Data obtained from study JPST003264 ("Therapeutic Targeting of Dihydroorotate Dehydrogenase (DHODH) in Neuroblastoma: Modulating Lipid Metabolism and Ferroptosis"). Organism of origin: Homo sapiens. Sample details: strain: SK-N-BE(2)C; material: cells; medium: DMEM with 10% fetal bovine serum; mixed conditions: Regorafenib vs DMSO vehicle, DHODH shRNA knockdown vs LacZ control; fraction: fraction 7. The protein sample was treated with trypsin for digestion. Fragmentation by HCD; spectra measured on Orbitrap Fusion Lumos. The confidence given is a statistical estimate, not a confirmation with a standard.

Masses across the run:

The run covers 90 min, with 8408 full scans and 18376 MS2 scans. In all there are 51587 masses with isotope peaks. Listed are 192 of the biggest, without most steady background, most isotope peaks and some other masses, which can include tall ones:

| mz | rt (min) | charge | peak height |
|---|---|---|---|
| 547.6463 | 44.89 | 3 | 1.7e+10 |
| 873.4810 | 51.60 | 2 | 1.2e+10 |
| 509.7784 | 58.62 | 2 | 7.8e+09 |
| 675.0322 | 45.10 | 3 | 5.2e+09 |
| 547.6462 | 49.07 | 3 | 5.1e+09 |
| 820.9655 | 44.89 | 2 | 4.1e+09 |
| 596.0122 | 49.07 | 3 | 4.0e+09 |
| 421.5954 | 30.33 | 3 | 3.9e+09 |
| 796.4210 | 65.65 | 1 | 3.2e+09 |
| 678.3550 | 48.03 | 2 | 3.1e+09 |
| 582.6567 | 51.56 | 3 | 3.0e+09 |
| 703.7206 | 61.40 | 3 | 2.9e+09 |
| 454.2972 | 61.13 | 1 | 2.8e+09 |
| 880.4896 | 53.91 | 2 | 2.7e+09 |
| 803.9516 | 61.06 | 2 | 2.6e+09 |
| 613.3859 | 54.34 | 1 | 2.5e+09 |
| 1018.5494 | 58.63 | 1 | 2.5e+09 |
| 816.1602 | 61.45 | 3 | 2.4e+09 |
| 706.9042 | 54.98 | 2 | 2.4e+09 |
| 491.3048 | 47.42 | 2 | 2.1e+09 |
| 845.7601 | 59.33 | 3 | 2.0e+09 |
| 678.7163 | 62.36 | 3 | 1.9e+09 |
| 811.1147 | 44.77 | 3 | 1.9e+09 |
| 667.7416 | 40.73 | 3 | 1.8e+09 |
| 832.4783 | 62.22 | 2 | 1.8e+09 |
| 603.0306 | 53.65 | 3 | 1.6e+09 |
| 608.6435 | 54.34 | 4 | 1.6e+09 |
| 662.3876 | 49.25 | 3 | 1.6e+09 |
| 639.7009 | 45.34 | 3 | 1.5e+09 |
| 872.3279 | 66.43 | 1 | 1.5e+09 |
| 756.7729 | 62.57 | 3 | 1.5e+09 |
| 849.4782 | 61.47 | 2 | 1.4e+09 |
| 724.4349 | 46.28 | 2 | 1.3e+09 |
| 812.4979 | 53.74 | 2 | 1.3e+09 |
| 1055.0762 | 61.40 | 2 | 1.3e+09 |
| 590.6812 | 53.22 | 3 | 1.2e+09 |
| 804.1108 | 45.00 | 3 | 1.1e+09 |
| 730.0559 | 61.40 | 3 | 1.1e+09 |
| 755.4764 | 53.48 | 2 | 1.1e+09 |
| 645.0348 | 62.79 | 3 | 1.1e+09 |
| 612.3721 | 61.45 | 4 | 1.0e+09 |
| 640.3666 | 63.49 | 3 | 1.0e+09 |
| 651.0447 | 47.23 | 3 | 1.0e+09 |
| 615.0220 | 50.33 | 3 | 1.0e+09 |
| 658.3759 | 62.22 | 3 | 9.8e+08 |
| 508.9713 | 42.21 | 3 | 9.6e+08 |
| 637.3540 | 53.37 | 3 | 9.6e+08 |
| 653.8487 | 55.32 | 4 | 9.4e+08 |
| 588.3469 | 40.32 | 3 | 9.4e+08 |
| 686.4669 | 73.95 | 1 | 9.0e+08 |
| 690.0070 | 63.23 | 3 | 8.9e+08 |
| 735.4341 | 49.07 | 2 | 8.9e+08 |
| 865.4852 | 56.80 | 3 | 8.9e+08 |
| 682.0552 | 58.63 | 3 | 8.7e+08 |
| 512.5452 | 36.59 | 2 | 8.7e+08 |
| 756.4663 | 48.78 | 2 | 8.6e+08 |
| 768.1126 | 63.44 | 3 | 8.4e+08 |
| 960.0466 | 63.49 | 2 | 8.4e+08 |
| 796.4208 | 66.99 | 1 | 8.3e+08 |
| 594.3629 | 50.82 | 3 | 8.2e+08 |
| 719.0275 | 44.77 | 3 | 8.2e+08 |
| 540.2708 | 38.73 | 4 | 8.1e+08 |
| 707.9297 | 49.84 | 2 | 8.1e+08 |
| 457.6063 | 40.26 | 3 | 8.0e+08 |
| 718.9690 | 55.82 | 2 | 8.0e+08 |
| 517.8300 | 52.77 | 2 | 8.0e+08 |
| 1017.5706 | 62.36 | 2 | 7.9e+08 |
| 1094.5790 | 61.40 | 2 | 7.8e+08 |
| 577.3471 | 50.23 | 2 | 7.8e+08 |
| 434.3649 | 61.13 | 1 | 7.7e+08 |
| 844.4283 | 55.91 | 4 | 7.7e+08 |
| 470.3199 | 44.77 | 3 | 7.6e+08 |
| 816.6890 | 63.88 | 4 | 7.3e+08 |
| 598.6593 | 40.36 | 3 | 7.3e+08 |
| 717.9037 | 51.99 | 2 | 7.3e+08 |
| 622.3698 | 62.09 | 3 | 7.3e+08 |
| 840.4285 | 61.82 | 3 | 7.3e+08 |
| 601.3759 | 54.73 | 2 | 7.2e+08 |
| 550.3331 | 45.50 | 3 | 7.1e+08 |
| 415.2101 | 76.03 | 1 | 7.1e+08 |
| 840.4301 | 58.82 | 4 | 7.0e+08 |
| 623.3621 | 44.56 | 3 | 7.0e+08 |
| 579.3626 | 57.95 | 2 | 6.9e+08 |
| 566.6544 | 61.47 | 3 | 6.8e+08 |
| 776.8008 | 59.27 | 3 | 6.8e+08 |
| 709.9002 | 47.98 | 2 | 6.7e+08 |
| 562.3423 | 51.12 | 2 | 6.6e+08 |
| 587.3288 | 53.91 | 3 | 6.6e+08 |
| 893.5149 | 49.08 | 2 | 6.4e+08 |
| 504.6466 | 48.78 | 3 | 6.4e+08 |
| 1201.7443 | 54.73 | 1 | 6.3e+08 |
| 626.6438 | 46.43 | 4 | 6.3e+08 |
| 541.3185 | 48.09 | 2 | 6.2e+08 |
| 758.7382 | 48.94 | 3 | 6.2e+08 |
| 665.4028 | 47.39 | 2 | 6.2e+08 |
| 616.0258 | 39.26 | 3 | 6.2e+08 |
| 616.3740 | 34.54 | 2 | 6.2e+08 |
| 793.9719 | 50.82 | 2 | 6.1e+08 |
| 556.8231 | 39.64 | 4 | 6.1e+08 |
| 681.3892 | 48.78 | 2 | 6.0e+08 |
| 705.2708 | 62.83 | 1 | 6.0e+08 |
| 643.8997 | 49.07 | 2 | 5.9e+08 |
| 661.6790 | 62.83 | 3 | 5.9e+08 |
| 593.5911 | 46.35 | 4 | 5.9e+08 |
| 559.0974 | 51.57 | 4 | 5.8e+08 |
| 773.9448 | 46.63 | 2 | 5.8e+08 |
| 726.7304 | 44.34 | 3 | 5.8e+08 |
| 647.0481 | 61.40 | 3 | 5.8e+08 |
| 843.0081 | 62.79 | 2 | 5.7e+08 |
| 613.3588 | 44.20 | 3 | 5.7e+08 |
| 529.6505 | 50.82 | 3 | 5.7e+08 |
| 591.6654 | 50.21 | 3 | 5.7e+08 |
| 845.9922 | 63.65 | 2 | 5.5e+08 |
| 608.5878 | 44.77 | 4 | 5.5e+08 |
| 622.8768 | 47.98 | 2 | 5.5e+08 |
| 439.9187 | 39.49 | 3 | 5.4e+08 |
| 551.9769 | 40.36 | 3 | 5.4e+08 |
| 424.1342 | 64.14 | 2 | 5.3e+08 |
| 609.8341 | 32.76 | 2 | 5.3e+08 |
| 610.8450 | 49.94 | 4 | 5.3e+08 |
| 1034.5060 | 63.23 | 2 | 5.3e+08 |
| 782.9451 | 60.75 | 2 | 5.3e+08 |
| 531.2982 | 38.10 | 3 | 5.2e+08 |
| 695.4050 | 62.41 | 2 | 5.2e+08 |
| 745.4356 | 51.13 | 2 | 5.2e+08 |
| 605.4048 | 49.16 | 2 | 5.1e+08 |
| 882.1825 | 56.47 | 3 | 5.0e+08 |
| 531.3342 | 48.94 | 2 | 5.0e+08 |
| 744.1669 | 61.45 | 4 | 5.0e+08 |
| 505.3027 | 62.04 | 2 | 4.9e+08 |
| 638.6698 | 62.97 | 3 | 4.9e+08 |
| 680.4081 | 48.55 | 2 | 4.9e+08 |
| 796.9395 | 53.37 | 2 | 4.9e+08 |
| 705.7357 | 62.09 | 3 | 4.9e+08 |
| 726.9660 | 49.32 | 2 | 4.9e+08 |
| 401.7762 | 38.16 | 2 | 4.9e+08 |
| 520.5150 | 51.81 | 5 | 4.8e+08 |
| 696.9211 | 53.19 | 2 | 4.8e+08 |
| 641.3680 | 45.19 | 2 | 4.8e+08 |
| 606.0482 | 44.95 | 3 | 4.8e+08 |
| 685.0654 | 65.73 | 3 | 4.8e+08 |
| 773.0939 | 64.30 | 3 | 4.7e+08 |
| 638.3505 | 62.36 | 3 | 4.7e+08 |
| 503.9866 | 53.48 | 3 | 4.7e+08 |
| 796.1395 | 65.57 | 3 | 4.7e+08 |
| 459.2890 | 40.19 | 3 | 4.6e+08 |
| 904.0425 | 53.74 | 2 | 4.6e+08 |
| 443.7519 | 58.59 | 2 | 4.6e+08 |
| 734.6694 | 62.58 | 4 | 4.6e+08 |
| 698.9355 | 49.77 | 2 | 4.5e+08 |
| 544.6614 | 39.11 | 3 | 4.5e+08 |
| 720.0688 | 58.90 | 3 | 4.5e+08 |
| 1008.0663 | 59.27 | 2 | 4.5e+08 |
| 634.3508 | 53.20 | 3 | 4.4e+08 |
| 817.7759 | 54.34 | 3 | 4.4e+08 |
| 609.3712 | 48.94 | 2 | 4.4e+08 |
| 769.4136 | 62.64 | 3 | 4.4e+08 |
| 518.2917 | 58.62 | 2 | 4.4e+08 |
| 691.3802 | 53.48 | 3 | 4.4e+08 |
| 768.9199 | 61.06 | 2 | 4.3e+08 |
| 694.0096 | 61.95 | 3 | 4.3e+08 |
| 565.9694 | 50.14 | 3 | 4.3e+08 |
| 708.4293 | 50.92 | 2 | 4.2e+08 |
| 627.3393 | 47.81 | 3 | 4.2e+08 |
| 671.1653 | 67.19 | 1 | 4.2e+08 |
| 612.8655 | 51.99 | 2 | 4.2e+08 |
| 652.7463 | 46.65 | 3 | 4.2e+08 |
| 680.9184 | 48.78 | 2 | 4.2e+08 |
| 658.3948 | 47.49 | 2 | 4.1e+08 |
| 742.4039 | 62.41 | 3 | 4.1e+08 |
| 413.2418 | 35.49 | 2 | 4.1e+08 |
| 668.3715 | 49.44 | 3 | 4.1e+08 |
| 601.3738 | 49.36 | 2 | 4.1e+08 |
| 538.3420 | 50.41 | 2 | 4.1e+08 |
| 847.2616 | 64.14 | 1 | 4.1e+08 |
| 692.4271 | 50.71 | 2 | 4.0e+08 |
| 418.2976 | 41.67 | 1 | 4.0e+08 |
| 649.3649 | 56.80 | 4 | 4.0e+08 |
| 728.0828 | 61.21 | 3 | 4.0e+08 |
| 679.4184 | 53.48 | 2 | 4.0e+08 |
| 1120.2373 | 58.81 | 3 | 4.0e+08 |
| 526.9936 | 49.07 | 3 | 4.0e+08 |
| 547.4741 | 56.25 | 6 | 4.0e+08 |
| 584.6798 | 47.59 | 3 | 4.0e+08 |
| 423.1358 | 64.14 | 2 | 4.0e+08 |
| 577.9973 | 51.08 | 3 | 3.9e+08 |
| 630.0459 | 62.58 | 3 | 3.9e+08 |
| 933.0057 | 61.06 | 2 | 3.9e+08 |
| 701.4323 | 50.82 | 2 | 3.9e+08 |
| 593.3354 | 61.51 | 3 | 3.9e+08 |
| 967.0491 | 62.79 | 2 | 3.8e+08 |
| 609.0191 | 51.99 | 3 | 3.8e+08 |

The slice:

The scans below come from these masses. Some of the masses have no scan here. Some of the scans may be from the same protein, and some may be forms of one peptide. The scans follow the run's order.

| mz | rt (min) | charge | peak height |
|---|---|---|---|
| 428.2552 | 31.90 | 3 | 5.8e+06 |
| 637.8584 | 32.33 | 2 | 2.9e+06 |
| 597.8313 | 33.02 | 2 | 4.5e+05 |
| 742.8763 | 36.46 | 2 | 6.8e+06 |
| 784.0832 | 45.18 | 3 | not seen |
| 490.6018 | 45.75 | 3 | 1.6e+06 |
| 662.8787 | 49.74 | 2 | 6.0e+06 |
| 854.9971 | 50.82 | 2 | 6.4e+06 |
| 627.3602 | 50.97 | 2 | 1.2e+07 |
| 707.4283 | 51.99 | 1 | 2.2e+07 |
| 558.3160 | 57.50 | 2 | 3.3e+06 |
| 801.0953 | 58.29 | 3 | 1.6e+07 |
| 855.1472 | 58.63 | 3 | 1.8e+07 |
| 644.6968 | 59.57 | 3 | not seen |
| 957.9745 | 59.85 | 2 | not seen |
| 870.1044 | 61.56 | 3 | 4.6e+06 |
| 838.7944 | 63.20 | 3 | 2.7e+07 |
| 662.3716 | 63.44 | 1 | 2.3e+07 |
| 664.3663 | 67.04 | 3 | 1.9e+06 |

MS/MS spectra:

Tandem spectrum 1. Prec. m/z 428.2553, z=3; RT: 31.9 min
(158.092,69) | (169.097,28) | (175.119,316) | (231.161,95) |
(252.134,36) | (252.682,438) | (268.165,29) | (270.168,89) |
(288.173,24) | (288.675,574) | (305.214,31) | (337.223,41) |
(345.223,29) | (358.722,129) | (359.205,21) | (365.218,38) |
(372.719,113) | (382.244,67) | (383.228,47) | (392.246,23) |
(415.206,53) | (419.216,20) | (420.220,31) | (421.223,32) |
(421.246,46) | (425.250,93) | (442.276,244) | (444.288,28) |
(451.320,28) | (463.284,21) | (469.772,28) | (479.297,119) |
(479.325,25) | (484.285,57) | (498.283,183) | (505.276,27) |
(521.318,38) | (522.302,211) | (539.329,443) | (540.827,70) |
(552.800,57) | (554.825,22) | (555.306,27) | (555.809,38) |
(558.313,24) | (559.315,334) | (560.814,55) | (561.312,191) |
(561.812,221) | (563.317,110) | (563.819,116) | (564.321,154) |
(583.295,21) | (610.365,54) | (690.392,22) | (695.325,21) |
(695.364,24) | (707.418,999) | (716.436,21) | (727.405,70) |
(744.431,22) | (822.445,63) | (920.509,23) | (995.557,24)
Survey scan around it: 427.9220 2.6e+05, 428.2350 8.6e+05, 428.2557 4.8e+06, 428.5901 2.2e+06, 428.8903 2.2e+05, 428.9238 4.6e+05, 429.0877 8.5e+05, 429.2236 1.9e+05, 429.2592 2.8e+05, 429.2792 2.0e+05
Best match: (tmtpro)-RDPAPPGLR (confidence 99%)
Identified fragments: y_1-NH3 = 158.09, internal-PA = 169.10, y_1 = 175.12, b_1^2 = 231.16, internal-PPG = 252.13, internal-PGL = 268.17, y_5^2 = 270.17, b_2^2 = 288.68, intact tag = 305.21, y_3 = 345.22, internal-PPGL = 365.22, b_4^2 = 372.72, internal-PAPPG = 420.22, b_5^2 = 421.25, y_4-NH3 = 425.25, y_4 = 442.28, b_6^2 = 469.77, b_7^2 = 498.28, y_5-NH3 = 522.30, y_5 = 539.33, b_8^2 = 554.83, b_2-NH3 = 559.32, y_6 = 610.37, y_7-NH3 = 690.39, y_7 = 707.42, a_4 = 716.44, b_4-NH3 = 727.41, b_4 = 744.43, y_8 = 822.45, b_7 = 995.56

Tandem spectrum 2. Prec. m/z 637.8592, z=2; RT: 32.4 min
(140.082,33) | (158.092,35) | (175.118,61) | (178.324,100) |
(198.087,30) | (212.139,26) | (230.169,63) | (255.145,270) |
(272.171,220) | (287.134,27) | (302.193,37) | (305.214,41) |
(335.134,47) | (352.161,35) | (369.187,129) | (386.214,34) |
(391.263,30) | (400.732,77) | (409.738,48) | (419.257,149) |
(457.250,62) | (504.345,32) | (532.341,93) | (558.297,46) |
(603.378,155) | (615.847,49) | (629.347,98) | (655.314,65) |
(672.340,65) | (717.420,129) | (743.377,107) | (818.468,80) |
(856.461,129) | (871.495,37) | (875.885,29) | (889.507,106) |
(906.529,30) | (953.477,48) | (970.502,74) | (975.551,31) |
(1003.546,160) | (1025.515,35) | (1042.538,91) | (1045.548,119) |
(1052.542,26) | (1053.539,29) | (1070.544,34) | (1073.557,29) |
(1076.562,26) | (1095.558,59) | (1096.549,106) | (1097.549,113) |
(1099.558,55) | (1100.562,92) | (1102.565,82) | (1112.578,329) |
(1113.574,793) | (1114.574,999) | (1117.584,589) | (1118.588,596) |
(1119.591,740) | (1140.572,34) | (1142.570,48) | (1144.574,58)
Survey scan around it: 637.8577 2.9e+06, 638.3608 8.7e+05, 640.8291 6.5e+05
Best match: (tmtpro)-NLANTANPR (confidence 99%)
Identified fragments: y_1-NH3 = 158.09, y_1 = 175.12, y_2-NH3 = 255.15, y_2 = 272.17, internal-ANT = 287.13, intact tag = 305.21, y_3-NH3 = 369.19, y_3 = 386.21, a_1 = 391.26, b_1 = 419.26, y_4 = 457.25, a_2 = 504.35, b_2 = 532.34, y_5 = 558.30, b_3 = 603.38, precursor-NH3^2 = 629.35, y_6-NH3 = 655.31, y_6 = 672.34, b_4 = 717.42, y_7 = 743.38, b_5 = 818.47, y_8 = 856.46, b_6-H2O = 871.50, b_6 = 889.51, a_7 = 975.55, b_7 = 1003.55

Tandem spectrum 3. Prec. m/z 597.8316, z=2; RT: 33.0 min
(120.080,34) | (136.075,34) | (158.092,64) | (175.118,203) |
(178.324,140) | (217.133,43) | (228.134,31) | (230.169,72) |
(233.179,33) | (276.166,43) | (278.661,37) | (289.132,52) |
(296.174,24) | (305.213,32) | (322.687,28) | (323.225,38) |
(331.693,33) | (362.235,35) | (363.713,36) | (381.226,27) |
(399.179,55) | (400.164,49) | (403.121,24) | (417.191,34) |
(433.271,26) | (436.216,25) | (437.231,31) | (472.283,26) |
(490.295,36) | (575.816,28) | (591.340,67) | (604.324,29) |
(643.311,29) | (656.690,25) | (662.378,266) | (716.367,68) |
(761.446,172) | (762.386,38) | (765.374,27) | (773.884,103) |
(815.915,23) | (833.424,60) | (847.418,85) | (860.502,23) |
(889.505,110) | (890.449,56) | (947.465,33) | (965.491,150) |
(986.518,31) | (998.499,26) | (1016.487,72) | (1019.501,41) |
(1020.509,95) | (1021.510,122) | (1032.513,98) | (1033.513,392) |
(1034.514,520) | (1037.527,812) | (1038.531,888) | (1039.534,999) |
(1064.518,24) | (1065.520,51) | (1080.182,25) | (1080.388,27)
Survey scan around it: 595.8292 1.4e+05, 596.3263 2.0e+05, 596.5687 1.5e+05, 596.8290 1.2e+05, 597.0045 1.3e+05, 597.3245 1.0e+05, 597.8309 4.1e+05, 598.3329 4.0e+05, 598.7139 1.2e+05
Best match: (tmtpro)-GAGTAVQMR (confidence 99%)
Identified fragments: y_1-NH3 = 158.09, y_1 = 175.12, y_2-NH3 = 289.13, intact tag = 305.21, b_1 = 362.24, y_3-NH3 = 417.19, b_2 = 433.27, b_3-H2O = 472.28, b_3 = 490.30, b_4 = 591.34, y_5 = 604.32, b_5 = 662.38, b_6 = 761.45, y_7 = 762.39, y_8 = 833.42, b_7 = 889.51

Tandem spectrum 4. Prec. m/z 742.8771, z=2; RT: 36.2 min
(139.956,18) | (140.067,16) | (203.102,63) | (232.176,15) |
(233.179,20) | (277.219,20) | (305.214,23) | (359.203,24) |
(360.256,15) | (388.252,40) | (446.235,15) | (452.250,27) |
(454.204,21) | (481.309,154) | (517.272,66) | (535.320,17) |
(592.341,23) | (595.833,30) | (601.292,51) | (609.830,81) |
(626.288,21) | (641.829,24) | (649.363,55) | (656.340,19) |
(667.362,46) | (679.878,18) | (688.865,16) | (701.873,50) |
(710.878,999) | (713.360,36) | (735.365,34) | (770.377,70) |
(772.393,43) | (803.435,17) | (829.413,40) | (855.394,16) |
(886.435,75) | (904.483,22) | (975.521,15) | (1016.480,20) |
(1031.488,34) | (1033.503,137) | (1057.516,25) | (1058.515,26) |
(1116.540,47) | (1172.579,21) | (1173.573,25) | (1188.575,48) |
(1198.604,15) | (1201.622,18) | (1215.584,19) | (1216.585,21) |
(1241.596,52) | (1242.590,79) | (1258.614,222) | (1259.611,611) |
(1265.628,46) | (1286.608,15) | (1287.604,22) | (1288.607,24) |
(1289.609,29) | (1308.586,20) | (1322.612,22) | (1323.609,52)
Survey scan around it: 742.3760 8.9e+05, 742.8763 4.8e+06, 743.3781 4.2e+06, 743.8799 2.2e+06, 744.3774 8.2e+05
Best match: (tmtpro)-M(ox)FGGPGTASRPS (confidence 99%)
Identified fragments: y_2 = 203.10, intact tag = 305.21, y_3 = 359.20, y_4 = 446.24, b_1 = 452.25, y_5 = 517.27, b_2-CH4SO = 535.32, b_3-CH4SO = 592.34, y_6-NH3 = 601.29, b_10^2 = 641.83, b_4-CH4SO = 649.36, b_3 = 656.34, precursor-CH4SO^2 = 710.88, b_4 = 713.36, y_8 = 772.39, b_6-CH4SO = 803.44, y_9 = 829.41, y_10 = 886.44, b_7-CH4SO = 904.48, b_8-CH4SO = 975.52, y_11-NH3 = 1016.48, y_11 = 1033.50, b_10-NH3 = 1265.63

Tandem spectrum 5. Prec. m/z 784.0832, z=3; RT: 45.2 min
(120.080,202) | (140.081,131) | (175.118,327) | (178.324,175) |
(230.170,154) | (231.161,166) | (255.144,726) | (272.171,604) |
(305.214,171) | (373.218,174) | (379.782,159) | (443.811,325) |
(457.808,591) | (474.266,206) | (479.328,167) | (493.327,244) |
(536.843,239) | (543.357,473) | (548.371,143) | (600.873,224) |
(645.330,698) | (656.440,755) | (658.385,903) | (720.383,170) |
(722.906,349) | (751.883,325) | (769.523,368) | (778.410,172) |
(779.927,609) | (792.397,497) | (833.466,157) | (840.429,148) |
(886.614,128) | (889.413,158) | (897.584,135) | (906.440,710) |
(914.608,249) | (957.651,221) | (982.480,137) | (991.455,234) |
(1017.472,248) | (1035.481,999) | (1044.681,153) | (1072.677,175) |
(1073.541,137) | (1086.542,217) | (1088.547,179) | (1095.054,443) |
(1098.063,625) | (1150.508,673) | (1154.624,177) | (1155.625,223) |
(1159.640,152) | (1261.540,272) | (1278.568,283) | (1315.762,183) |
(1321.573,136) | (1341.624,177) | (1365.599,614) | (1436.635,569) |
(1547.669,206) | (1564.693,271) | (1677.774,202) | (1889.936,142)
Best match: (tmtpro)-RVLLQASQDENFGNTTPR (confidence 99%)
Identified fragments: Imm-F = 120.08, y_1 = 175.12, b_1^2 = 231.16, y_2-NH3 = 255.14, y_2 = 272.17, intact tag = 305.21, y_3 = 373.22, b_5^2 = 457.81, y_4 = 474.27, b_6^2 = 493.33, b_7^2 = 536.84, b_2-NH3 = 543.36, b_8^2 = 600.87, y_6 = 645.33, b_3-NH3 = 656.44, b_9^2 = 658.39, b_10^2 = 722.91, b_4-NH3 = 769.52, precursor-NH3^3 = 778.41, b_11^2 = 779.93, y_7 = 792.40, a_5 = 886.61, y_8-NH3 = 889.41, b_5-NH3 = 897.58, y_8 = 906.44, b_5 = 914.61, y_9-H2O = 1017.47, y_9 = 1035.48, a_7 = 1044.68, b_7 = 1072.68, y_10 = 1150.51, y_11-NH3 = 1261.54, y_11 = 1278.57, b_9 = 1315.76, y_12 = 1365.60, y_13 = 1436.64, y_14-NH3 = 1547.67, y_14 = 1564.69, y_15 = 1677.77, y_17 = 1889.94

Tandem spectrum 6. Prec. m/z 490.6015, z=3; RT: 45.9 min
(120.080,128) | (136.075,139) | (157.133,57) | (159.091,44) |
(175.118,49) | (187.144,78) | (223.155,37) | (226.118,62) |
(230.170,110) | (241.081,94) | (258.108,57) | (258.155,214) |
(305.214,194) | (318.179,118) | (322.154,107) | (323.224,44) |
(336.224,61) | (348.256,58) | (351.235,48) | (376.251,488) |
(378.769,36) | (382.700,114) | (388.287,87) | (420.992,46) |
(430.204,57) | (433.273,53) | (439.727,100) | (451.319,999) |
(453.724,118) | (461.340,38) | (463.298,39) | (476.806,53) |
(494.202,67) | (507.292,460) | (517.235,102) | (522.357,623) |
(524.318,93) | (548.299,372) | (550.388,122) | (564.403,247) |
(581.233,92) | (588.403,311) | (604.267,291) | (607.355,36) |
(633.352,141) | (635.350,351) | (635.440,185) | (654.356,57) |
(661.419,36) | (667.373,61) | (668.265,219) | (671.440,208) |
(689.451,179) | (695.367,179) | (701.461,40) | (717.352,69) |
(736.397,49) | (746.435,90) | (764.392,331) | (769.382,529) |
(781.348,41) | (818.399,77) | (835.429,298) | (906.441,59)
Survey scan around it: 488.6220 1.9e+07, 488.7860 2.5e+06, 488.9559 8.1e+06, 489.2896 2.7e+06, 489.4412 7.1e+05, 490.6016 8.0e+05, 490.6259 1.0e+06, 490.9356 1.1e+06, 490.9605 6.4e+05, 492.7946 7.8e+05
Best match: (tmtpro)-ALVTLSSGDM(ox)R (confidence 99%)
Identified fragments: y_1 = 175.12, y_2-CH4SO = 258.16, intact tag = 305.21, y_2 = 322.15, a_1 = 348.26, b_1 = 376.25, y_4-CH4SO = 430.20, a_2 = 461.34, y_4 = 494.20, y_5-CH4SO = 517.24, y_5 = 581.23, b_3 = 588.40, y_6-CH4SO = 604.27, y_6 = 668.27, b_4-H2O = 671.44, b_4 = 689.45, y_7-CH4SO = 717.35, y_7 = 781.35, y_8-CH4SO = 818.40

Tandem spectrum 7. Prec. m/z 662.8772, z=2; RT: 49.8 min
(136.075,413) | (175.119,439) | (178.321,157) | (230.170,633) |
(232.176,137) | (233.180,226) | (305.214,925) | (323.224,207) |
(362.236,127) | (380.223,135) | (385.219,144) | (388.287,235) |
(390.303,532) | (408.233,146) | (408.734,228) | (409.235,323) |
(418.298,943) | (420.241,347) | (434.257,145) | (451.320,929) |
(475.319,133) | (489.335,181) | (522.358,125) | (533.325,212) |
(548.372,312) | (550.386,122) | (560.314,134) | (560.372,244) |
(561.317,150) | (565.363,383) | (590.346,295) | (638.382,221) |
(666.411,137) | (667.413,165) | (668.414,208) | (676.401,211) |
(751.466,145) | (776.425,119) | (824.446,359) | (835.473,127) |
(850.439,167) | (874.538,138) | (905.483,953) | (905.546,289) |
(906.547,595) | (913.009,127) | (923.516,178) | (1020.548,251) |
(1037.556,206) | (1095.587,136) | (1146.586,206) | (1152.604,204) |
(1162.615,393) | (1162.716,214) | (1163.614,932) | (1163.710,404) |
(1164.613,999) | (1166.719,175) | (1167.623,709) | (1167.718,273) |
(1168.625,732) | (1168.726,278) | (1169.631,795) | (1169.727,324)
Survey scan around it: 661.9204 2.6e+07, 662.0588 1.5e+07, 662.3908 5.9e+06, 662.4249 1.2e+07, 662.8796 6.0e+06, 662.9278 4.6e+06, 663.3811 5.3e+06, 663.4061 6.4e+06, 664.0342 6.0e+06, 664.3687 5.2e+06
Best match: (tmtpro)-GIGEYVNIR (confidence 90%)
Identified fragments: Imm-Y = 136.08, y_1 = 175.12, intact tag = 305.21, b_1 = 362.24, y_3-NH3 = 385.22, b_2 = 475.32, b_5 = 824.45, y_7 = 850.44, b_6 = 923.52, b_7 = 1037.56

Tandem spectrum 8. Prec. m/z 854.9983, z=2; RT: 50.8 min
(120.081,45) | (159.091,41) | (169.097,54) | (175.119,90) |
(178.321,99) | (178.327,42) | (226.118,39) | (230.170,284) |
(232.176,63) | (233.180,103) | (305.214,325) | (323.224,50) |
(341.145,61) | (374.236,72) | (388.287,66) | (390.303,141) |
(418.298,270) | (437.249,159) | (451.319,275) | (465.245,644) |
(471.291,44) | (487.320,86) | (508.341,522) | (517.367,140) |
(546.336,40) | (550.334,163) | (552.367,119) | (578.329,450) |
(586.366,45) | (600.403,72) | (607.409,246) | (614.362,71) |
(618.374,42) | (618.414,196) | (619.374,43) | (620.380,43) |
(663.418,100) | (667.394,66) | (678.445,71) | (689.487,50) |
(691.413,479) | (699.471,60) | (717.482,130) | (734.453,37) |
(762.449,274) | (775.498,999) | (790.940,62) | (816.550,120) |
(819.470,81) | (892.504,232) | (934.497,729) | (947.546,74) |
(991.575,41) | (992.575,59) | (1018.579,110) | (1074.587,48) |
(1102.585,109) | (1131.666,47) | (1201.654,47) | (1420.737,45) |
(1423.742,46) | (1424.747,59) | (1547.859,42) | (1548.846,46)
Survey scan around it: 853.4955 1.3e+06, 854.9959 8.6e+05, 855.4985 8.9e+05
Best match: (tmtpro)-C(cam)ILAGDPAVGK(tmtpro) (confidence 99%)
Identified fragments: internal-PA = 169.10, intact tag = 305.21, internal-AGDP = 341.15, a_1 = 437.25, y_1 = 451.32, b_1 = 465.25, y_2 = 508.34, a_2 = 550.33, b_2 = 578.33, y_3 = 607.41, y_10-NH3^2 = 614.36, a_3 = 663.42, y_4 = 678.45, b_3 = 691.41, a_4 = 734.45, b_4 = 762.45, y_5 = 775.50, b_5 = 819.47, b_6 = 934.50, y_7 = 947.55, y_8 = 1018.58, a_8 = 1074.59, b_8 = 1102.59, y_9 = 1131.67, b_9 = 1201.65
Likely also present: (tmtpro)-IVTVVPQDTK(tmtpro) (2+), giving b_2 = 517.37, y_2 = 552.37, b_3 = 618.41, y_3 = 667.39, b_4 = 717.48, b_5 = 816.55, y_5 = 892.50, y_6 = 991.58

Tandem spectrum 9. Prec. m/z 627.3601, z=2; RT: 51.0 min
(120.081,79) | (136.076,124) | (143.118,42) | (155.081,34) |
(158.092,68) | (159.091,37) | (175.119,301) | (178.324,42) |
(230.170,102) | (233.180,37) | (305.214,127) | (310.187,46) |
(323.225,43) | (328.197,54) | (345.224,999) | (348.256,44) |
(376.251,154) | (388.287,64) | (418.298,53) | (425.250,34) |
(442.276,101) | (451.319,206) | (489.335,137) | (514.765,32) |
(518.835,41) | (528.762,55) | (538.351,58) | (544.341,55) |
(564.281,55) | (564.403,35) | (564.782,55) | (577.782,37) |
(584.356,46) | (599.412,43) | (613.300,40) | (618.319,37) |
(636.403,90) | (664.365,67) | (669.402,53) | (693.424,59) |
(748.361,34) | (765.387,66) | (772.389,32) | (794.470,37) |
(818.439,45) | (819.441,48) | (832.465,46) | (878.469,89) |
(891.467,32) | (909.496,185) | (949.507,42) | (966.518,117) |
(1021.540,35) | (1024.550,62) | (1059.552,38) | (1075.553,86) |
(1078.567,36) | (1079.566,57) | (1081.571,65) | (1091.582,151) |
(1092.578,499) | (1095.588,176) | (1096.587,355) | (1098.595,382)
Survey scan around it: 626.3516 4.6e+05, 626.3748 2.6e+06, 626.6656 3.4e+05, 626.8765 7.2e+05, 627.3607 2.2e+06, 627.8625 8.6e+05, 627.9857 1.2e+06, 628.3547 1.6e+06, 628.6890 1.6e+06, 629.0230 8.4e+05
Best match: (tmtpro)-ALFGTDGIR (confidence 99%)
Identified fragments: Imm-F = 120.08, y_1-NH3 = 158.09, y_1 = 175.12, intact tag = 305.21, y_3-NH3 = 328.20, y_3 = 345.22, a_1 = 348.26, b_1 = 376.25, b_2 = 489.34, y_6 = 618.32, b_3 = 636.40, b_4 = 693.42, y_7-NH3 = 748.36, y_7 = 765.39, b_5 = 794.47, y_8 = 878.47, b_6 = 909.50, b_7 = 966.52

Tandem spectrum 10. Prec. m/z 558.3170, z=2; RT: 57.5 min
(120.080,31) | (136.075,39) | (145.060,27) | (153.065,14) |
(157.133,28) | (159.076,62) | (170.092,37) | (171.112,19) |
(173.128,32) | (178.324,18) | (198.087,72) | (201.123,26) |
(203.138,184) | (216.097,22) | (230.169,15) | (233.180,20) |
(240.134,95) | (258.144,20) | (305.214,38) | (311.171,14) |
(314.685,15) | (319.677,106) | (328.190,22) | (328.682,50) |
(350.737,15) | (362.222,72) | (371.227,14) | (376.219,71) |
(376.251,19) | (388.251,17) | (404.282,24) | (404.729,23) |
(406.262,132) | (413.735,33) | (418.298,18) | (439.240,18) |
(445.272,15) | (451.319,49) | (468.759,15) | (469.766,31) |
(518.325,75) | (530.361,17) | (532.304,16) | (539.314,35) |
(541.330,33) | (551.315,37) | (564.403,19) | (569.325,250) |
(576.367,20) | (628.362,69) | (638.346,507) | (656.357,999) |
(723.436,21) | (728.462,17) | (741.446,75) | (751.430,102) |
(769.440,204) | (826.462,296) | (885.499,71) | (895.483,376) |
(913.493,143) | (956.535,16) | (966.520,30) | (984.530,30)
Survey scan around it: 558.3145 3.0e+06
Best match: (tmtpro)-TYSLGSAL (confidence 99%)
Identified fragments: Imm-Y = 136.08, internal-GS = 145.06, internal-SA = 159.08, internal-LG = 171.11, internal-SL-CO = 173.13, internal-GSA-H2O = 198.09, internal-SL = 201.12, y_2 = 203.14, internal-GSA = 216.10, internal-SLG-H2O = 240.13, internal-SLG = 258.14, intact tag = 305.21, b_1 = 406.26, a_2 = 541.33, b_2-H2O = 551.32, b_2 = 569.33, a_3 = 628.36, b_3-H2O = 638.35, b_3 = 656.36, a_4 = 741.45, b_4-H2O = 751.43, b_4 = 769.44, b_5 = 826.46, a_6 = 885.50, b_6-H2O = 895.48, b_6 = 913.49, a_7 = 956.54, b_7-H2O = 966.52, b_7 = 984.53

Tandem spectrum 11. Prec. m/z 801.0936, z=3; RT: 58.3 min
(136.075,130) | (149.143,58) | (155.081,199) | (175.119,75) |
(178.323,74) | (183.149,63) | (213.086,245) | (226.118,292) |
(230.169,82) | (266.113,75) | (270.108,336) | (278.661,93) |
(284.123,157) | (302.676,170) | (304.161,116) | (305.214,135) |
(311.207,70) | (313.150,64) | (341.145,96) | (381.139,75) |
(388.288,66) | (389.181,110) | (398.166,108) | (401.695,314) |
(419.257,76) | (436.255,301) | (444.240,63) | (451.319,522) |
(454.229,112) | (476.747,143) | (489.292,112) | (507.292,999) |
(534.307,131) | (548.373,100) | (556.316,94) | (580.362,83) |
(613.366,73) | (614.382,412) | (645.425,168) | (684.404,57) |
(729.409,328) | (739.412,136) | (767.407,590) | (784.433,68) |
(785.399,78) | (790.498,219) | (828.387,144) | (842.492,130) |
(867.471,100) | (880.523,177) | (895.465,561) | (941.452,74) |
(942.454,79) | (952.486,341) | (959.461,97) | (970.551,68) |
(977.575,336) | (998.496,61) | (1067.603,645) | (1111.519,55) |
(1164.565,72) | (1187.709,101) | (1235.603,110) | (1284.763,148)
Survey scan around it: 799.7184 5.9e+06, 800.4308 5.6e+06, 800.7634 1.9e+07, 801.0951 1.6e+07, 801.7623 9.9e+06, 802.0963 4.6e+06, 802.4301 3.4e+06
Best match: (tmtpro)-MAPYQGPDAVPGALDYK(tmtpro) (confidence 99%)
Identified fragments: Imm-Y = 136.08, internal-GP = 155.08, internal-PD = 213.09, internal-PGA = 226.12, internal-GPD = 270.11, internal-PDA = 284.12, intact tag = 305.21, internal-GPDA = 341.15, internal-PYQ = 389.18, internal-QGPD = 398.17, b_1 = 436.26, y_1 = 451.32, internal-PGALD = 454.23, b_2 = 507.29, y_7^2 = 534.31, y_2 = 614.38, y_3 = 729.41, a_4 = 739.41, b_4 = 767.41, y_4 = 842.49, a_5 = 867.47, b_5 = 895.47, b_6 = 952.49, y_6 = 970.55, y_7 = 1067.60, b_8 = 1164.57, b_9 = 1235.60

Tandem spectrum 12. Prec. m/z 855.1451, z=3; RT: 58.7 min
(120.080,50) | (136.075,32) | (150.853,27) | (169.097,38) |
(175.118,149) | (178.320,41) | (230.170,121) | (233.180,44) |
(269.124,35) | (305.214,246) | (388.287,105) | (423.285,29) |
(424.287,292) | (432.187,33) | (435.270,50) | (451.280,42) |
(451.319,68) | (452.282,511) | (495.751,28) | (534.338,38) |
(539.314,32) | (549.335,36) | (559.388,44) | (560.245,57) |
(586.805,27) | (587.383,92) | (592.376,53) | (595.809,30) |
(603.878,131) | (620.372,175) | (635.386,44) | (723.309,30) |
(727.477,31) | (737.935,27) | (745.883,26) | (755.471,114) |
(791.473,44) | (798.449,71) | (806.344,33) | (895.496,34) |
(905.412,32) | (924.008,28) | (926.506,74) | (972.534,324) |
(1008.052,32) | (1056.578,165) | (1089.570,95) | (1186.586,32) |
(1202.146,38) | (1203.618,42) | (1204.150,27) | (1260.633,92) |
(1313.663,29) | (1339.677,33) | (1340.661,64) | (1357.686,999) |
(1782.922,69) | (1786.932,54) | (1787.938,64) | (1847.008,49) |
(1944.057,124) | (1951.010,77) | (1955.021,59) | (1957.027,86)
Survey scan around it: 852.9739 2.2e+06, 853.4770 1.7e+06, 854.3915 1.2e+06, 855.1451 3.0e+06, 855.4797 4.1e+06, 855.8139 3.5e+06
Best match: (tmtpro)-FPAPGK(tmtpro)PGNYQYTVFLR (confidence 99%)
Identified fragments: Imm-F = 120.08, Imm-Y = 136.08, internal-PA = 169.10, y_1 = 175.12, internal-PGN = 269.12, intact tag = 305.21, a_1 = 424.29, internal-PGNY = 432.19, y_3 = 435.27, b_1 = 452.28, y_4 = 534.34, b_2 = 549.34, internal-PGNYQ = 560.25, internal-PGK(tmtpro) = 587.38, a_3 = 592.38, b_6^2 = 603.88, b_3 = 620.37, y_5 = 635.39, internal-PGNYQY = 723.31, b_9^2 = 737.94, internal-PAPGK(tmtpro) = 755.47, y_6 = 798.45, y_12^2 = 895.50, y_13^2 = 924.01, y_7 = 926.51, y_14^2 = 972.53, y_15^2 = 1008.05, y_16^2 = 1056.58, y_8 = 1089.57, y_9-NH3 = 1186.59, y_9 = 1203.62, y_10 = 1260.63, y_11-H2O = 1339.68, y_11-NH3 = 1340.66, y_11 = 1357.69, y_13 = 1847.01, y_14 = 1944.06

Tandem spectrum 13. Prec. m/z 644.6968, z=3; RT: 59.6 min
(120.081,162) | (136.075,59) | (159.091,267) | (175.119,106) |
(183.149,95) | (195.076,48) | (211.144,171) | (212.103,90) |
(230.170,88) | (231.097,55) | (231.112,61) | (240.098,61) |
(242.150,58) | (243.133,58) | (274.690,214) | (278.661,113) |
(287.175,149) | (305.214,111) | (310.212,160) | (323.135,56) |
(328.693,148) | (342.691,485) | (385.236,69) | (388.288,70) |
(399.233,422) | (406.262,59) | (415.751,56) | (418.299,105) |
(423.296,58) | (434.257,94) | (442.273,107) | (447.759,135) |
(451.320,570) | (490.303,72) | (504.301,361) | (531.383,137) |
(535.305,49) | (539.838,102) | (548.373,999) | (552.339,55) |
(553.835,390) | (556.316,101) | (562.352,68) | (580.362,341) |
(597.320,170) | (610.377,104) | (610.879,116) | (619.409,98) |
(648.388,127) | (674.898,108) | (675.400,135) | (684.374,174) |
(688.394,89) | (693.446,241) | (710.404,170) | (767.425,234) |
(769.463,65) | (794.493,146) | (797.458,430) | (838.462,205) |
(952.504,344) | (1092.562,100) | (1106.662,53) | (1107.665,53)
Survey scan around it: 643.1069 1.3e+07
Best match: (tmtpro)-EYLGANWTLEK(tmtpro) (confidence 99%)
Identified fragments: Imm-Y = 136.08, Imm-W = 159.09, internal-LGA = 242.15, intact tag = 305.21, a_1 = 406.26, b_1 = 434.26, y_1 = 451.32, y_2-H2O = 562.35, y_2 = 580.36, b_2 = 597.32, y_3 = 693.45, b_3 = 710.40, b_4 = 767.43, y_4 = 794.49, b_5 = 838.46, b_6 = 952.50

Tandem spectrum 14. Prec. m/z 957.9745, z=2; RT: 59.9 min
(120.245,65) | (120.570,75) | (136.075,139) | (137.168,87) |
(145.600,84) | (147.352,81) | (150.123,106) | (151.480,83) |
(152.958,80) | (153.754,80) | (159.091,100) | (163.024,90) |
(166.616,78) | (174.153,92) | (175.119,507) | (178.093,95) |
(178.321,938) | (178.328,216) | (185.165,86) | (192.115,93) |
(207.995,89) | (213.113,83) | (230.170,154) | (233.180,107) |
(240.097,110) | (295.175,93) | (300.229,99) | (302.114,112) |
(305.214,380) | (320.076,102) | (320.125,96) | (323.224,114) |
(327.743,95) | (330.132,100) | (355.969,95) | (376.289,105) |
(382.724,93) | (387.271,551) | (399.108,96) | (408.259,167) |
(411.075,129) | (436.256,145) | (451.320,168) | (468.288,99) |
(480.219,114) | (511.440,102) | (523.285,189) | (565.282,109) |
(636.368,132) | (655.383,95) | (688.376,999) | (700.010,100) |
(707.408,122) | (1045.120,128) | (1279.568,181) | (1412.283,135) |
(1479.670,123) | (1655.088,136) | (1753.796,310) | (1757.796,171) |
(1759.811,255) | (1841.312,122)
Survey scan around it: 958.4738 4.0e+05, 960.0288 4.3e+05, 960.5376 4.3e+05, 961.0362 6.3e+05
Best match: (tmtpro)-MSLASC(cam)GTDWDIVR (confidence 98%)
Identified fragments: Imm-W = 159.09, y_1 = 175.12, intact tag = 305.21, y_3 = 387.27, a_1 = 408.26, b_1 = 436.26, b_2 = 523.29, b_3 = 636.37, y_5 = 688.38, b_4 = 707.41, y_11 = 1279.57, y_13 = 1479.67

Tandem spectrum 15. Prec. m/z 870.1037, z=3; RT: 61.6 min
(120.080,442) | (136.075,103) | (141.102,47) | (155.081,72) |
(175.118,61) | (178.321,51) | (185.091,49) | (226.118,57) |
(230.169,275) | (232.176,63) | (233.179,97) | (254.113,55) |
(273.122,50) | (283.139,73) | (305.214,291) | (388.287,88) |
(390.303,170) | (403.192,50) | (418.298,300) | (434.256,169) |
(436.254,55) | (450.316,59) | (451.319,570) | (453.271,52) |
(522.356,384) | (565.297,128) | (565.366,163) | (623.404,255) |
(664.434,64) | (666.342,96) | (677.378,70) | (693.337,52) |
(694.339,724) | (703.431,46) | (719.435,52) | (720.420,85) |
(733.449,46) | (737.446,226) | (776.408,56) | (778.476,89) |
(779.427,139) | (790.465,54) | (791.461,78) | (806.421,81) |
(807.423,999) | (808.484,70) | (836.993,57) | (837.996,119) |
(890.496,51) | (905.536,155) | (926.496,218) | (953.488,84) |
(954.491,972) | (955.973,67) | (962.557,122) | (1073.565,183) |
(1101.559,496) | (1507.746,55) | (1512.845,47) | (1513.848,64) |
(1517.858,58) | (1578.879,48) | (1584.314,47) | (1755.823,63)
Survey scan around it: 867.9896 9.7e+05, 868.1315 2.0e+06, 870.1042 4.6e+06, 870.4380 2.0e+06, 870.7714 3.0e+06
Best match: (tmtpro)-EMELFFPSSGGC(cam)GPANTAK(tmtpro) (confidence 99%)
Identified fragments: Imm-F = 120.08, internal-GP = 155.08, internal-PS = 185.09, internal-GPA = 226.12, internal-PAN = 283.14, intact tag = 305.21, b_1 = 434.26, y_1 = 451.32, y_6^2 = 453.27, y_2 = 522.36, b_2 = 565.30, y_3 = 623.40, a_3 = 666.34, b_3 = 694.34, y_4-H2O = 719.44, y_4-NH3 = 720.42, y_4 = 737.45, a_4 = 779.43, y_5-NH3 = 791.46, b_4 = 807.42, y_5 = 808.48, y_6 = 905.54, a_5 = 926.50, b_5 = 954.49, y_7 = 962.56, a_6 = 1073.57, b_6 = 1101.56, y_13 = 1507.75

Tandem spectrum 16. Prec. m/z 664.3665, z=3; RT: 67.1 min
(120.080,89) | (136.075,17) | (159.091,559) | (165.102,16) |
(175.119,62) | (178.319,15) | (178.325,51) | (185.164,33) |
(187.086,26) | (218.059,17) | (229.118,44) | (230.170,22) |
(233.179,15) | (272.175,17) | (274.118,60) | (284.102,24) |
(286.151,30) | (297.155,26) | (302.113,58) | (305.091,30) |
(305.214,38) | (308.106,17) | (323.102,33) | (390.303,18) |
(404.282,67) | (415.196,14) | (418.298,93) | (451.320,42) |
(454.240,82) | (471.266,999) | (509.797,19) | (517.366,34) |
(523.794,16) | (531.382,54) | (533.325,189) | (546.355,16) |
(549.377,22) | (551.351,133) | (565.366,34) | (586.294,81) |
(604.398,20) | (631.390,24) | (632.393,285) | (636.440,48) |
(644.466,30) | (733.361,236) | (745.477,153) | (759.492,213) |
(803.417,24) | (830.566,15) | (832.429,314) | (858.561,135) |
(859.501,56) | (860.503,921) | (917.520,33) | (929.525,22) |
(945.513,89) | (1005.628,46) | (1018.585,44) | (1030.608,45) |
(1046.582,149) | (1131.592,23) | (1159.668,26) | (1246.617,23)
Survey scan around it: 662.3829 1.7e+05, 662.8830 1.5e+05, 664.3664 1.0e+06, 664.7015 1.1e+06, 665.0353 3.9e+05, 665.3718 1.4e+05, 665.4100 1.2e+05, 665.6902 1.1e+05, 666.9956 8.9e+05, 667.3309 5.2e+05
Best match: (tmtpro)-IDVIDWLVFDPAQR (confidence 99%)
Identified fragments: Imm-F = 120.08, Imm-W = 159.09, y_1 = 175.12, internal-ID = 229.12, internal-DW-CO = 274.12, y_2-NH3 = 286.15, internal-PAQ = 297.16, internal-DW = 302.11, intact tag = 305.21, a_1 = 390.30, internal-IDW = 415.20, b_1 = 418.30, y_4-NH3 = 454.24, y_4 = 471.27, b_2 = 533.33, y_5 = 586.29, a_3 = 604.40, b_3 = 632.39, y_6 = 733.36, b_4 = 745.48, y_7 = 832.43, b_5 = 860.50, y_8 = 945.51, a_6 = 1018.59, b_6 = 1046.58, y_9 = 1131.59, b_7 = 1159.67, y_10 = 1246.62

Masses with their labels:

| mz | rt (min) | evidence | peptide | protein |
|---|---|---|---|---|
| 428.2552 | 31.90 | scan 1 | (tmtpro)-RDPAPPGLR | SCRIB |
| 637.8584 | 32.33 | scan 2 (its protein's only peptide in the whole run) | (tmtpro)-NLANTANPR | CTTNBP2NL (rests on one peptide) |
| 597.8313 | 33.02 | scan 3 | (tmtpro)-GAGTAVQMR | SCRIB |
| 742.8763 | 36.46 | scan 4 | (tmtpro)-M(ox)FGGPGTASRPS | VIM |
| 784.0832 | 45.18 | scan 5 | (tmtpro)-RVLLQASQDENFGNTTPR | NUP107 |
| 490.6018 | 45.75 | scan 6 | (tmtpro)-ALVTLSSGDM(ox)R | RFC5 |
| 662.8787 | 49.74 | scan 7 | (tmtpro)-GIGEYVNIR | DHX38 |
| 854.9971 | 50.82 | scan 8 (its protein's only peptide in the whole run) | (tmtpro)-C(cam)ILAGDPAVGK(tmtpro) | IFT27 (rests on one peptide) |
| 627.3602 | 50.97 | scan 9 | (tmtpro)-ALFGTDGIR | NME7 |
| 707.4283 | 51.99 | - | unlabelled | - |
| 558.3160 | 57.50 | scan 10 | (tmtpro)-TYSLGSAL | VIM |
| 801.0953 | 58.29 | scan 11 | (tmtpro)-MAPYQGPDAVPGALDYK(tmtpro) | ACTN4 |
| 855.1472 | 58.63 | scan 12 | (tmtpro)-FPAPGK(tmtpro)PGNYQYTVFLR | SEC63 |
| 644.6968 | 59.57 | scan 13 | (tmtpro)-EYLGANWTLEK(tmtpro) | NUP107 |
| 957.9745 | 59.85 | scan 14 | (tmtpro)-MSLASC(cam)GTDWDIVR | DHX38 |
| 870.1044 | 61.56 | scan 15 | (tmtpro)-EMELFFPSSGGC(cam)GPANTAK(tmtpro) | NME7 |
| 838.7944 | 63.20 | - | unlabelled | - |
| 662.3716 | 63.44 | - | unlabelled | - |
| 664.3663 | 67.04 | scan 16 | (tmtpro)-IDVIDWLVFDPAQR | NUP107 |

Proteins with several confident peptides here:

- Scans 1 and 3: 2 peptides of Protein scribble homolog (SCRIB, Q14160). These scans cover residues 802-810 and 1091-1099 of its 1655 residues.
- Scans 4 and 10: 2 peptides of Vimentin (VIM, P08670). These scans cover residues 14-25 and 37-44 of its 466 residues.
- Scans 5, 13 and 16: 3 peptides of Nuclear pore complex protein Nup107 (NUP107, P57740). These scans cover residues 31-48, 481-491 and 672-685 of its 925 residues.
- Scans 7 and 14: 2 peptides of Pre-mRNA-splicing factor ATP-dependent RNA helicase PRP16 (DHX38, Q92620). These scans cover residues 1057-1070 and 1086-1094 of its 1227 residues.
- Scans 9 and 15: 2 peptides of Nucleoside diphosphate kinase homolog 7 (NME7, Q9Y5B8). These scans cover residues 194-202 and 217-235 of its 376 residues.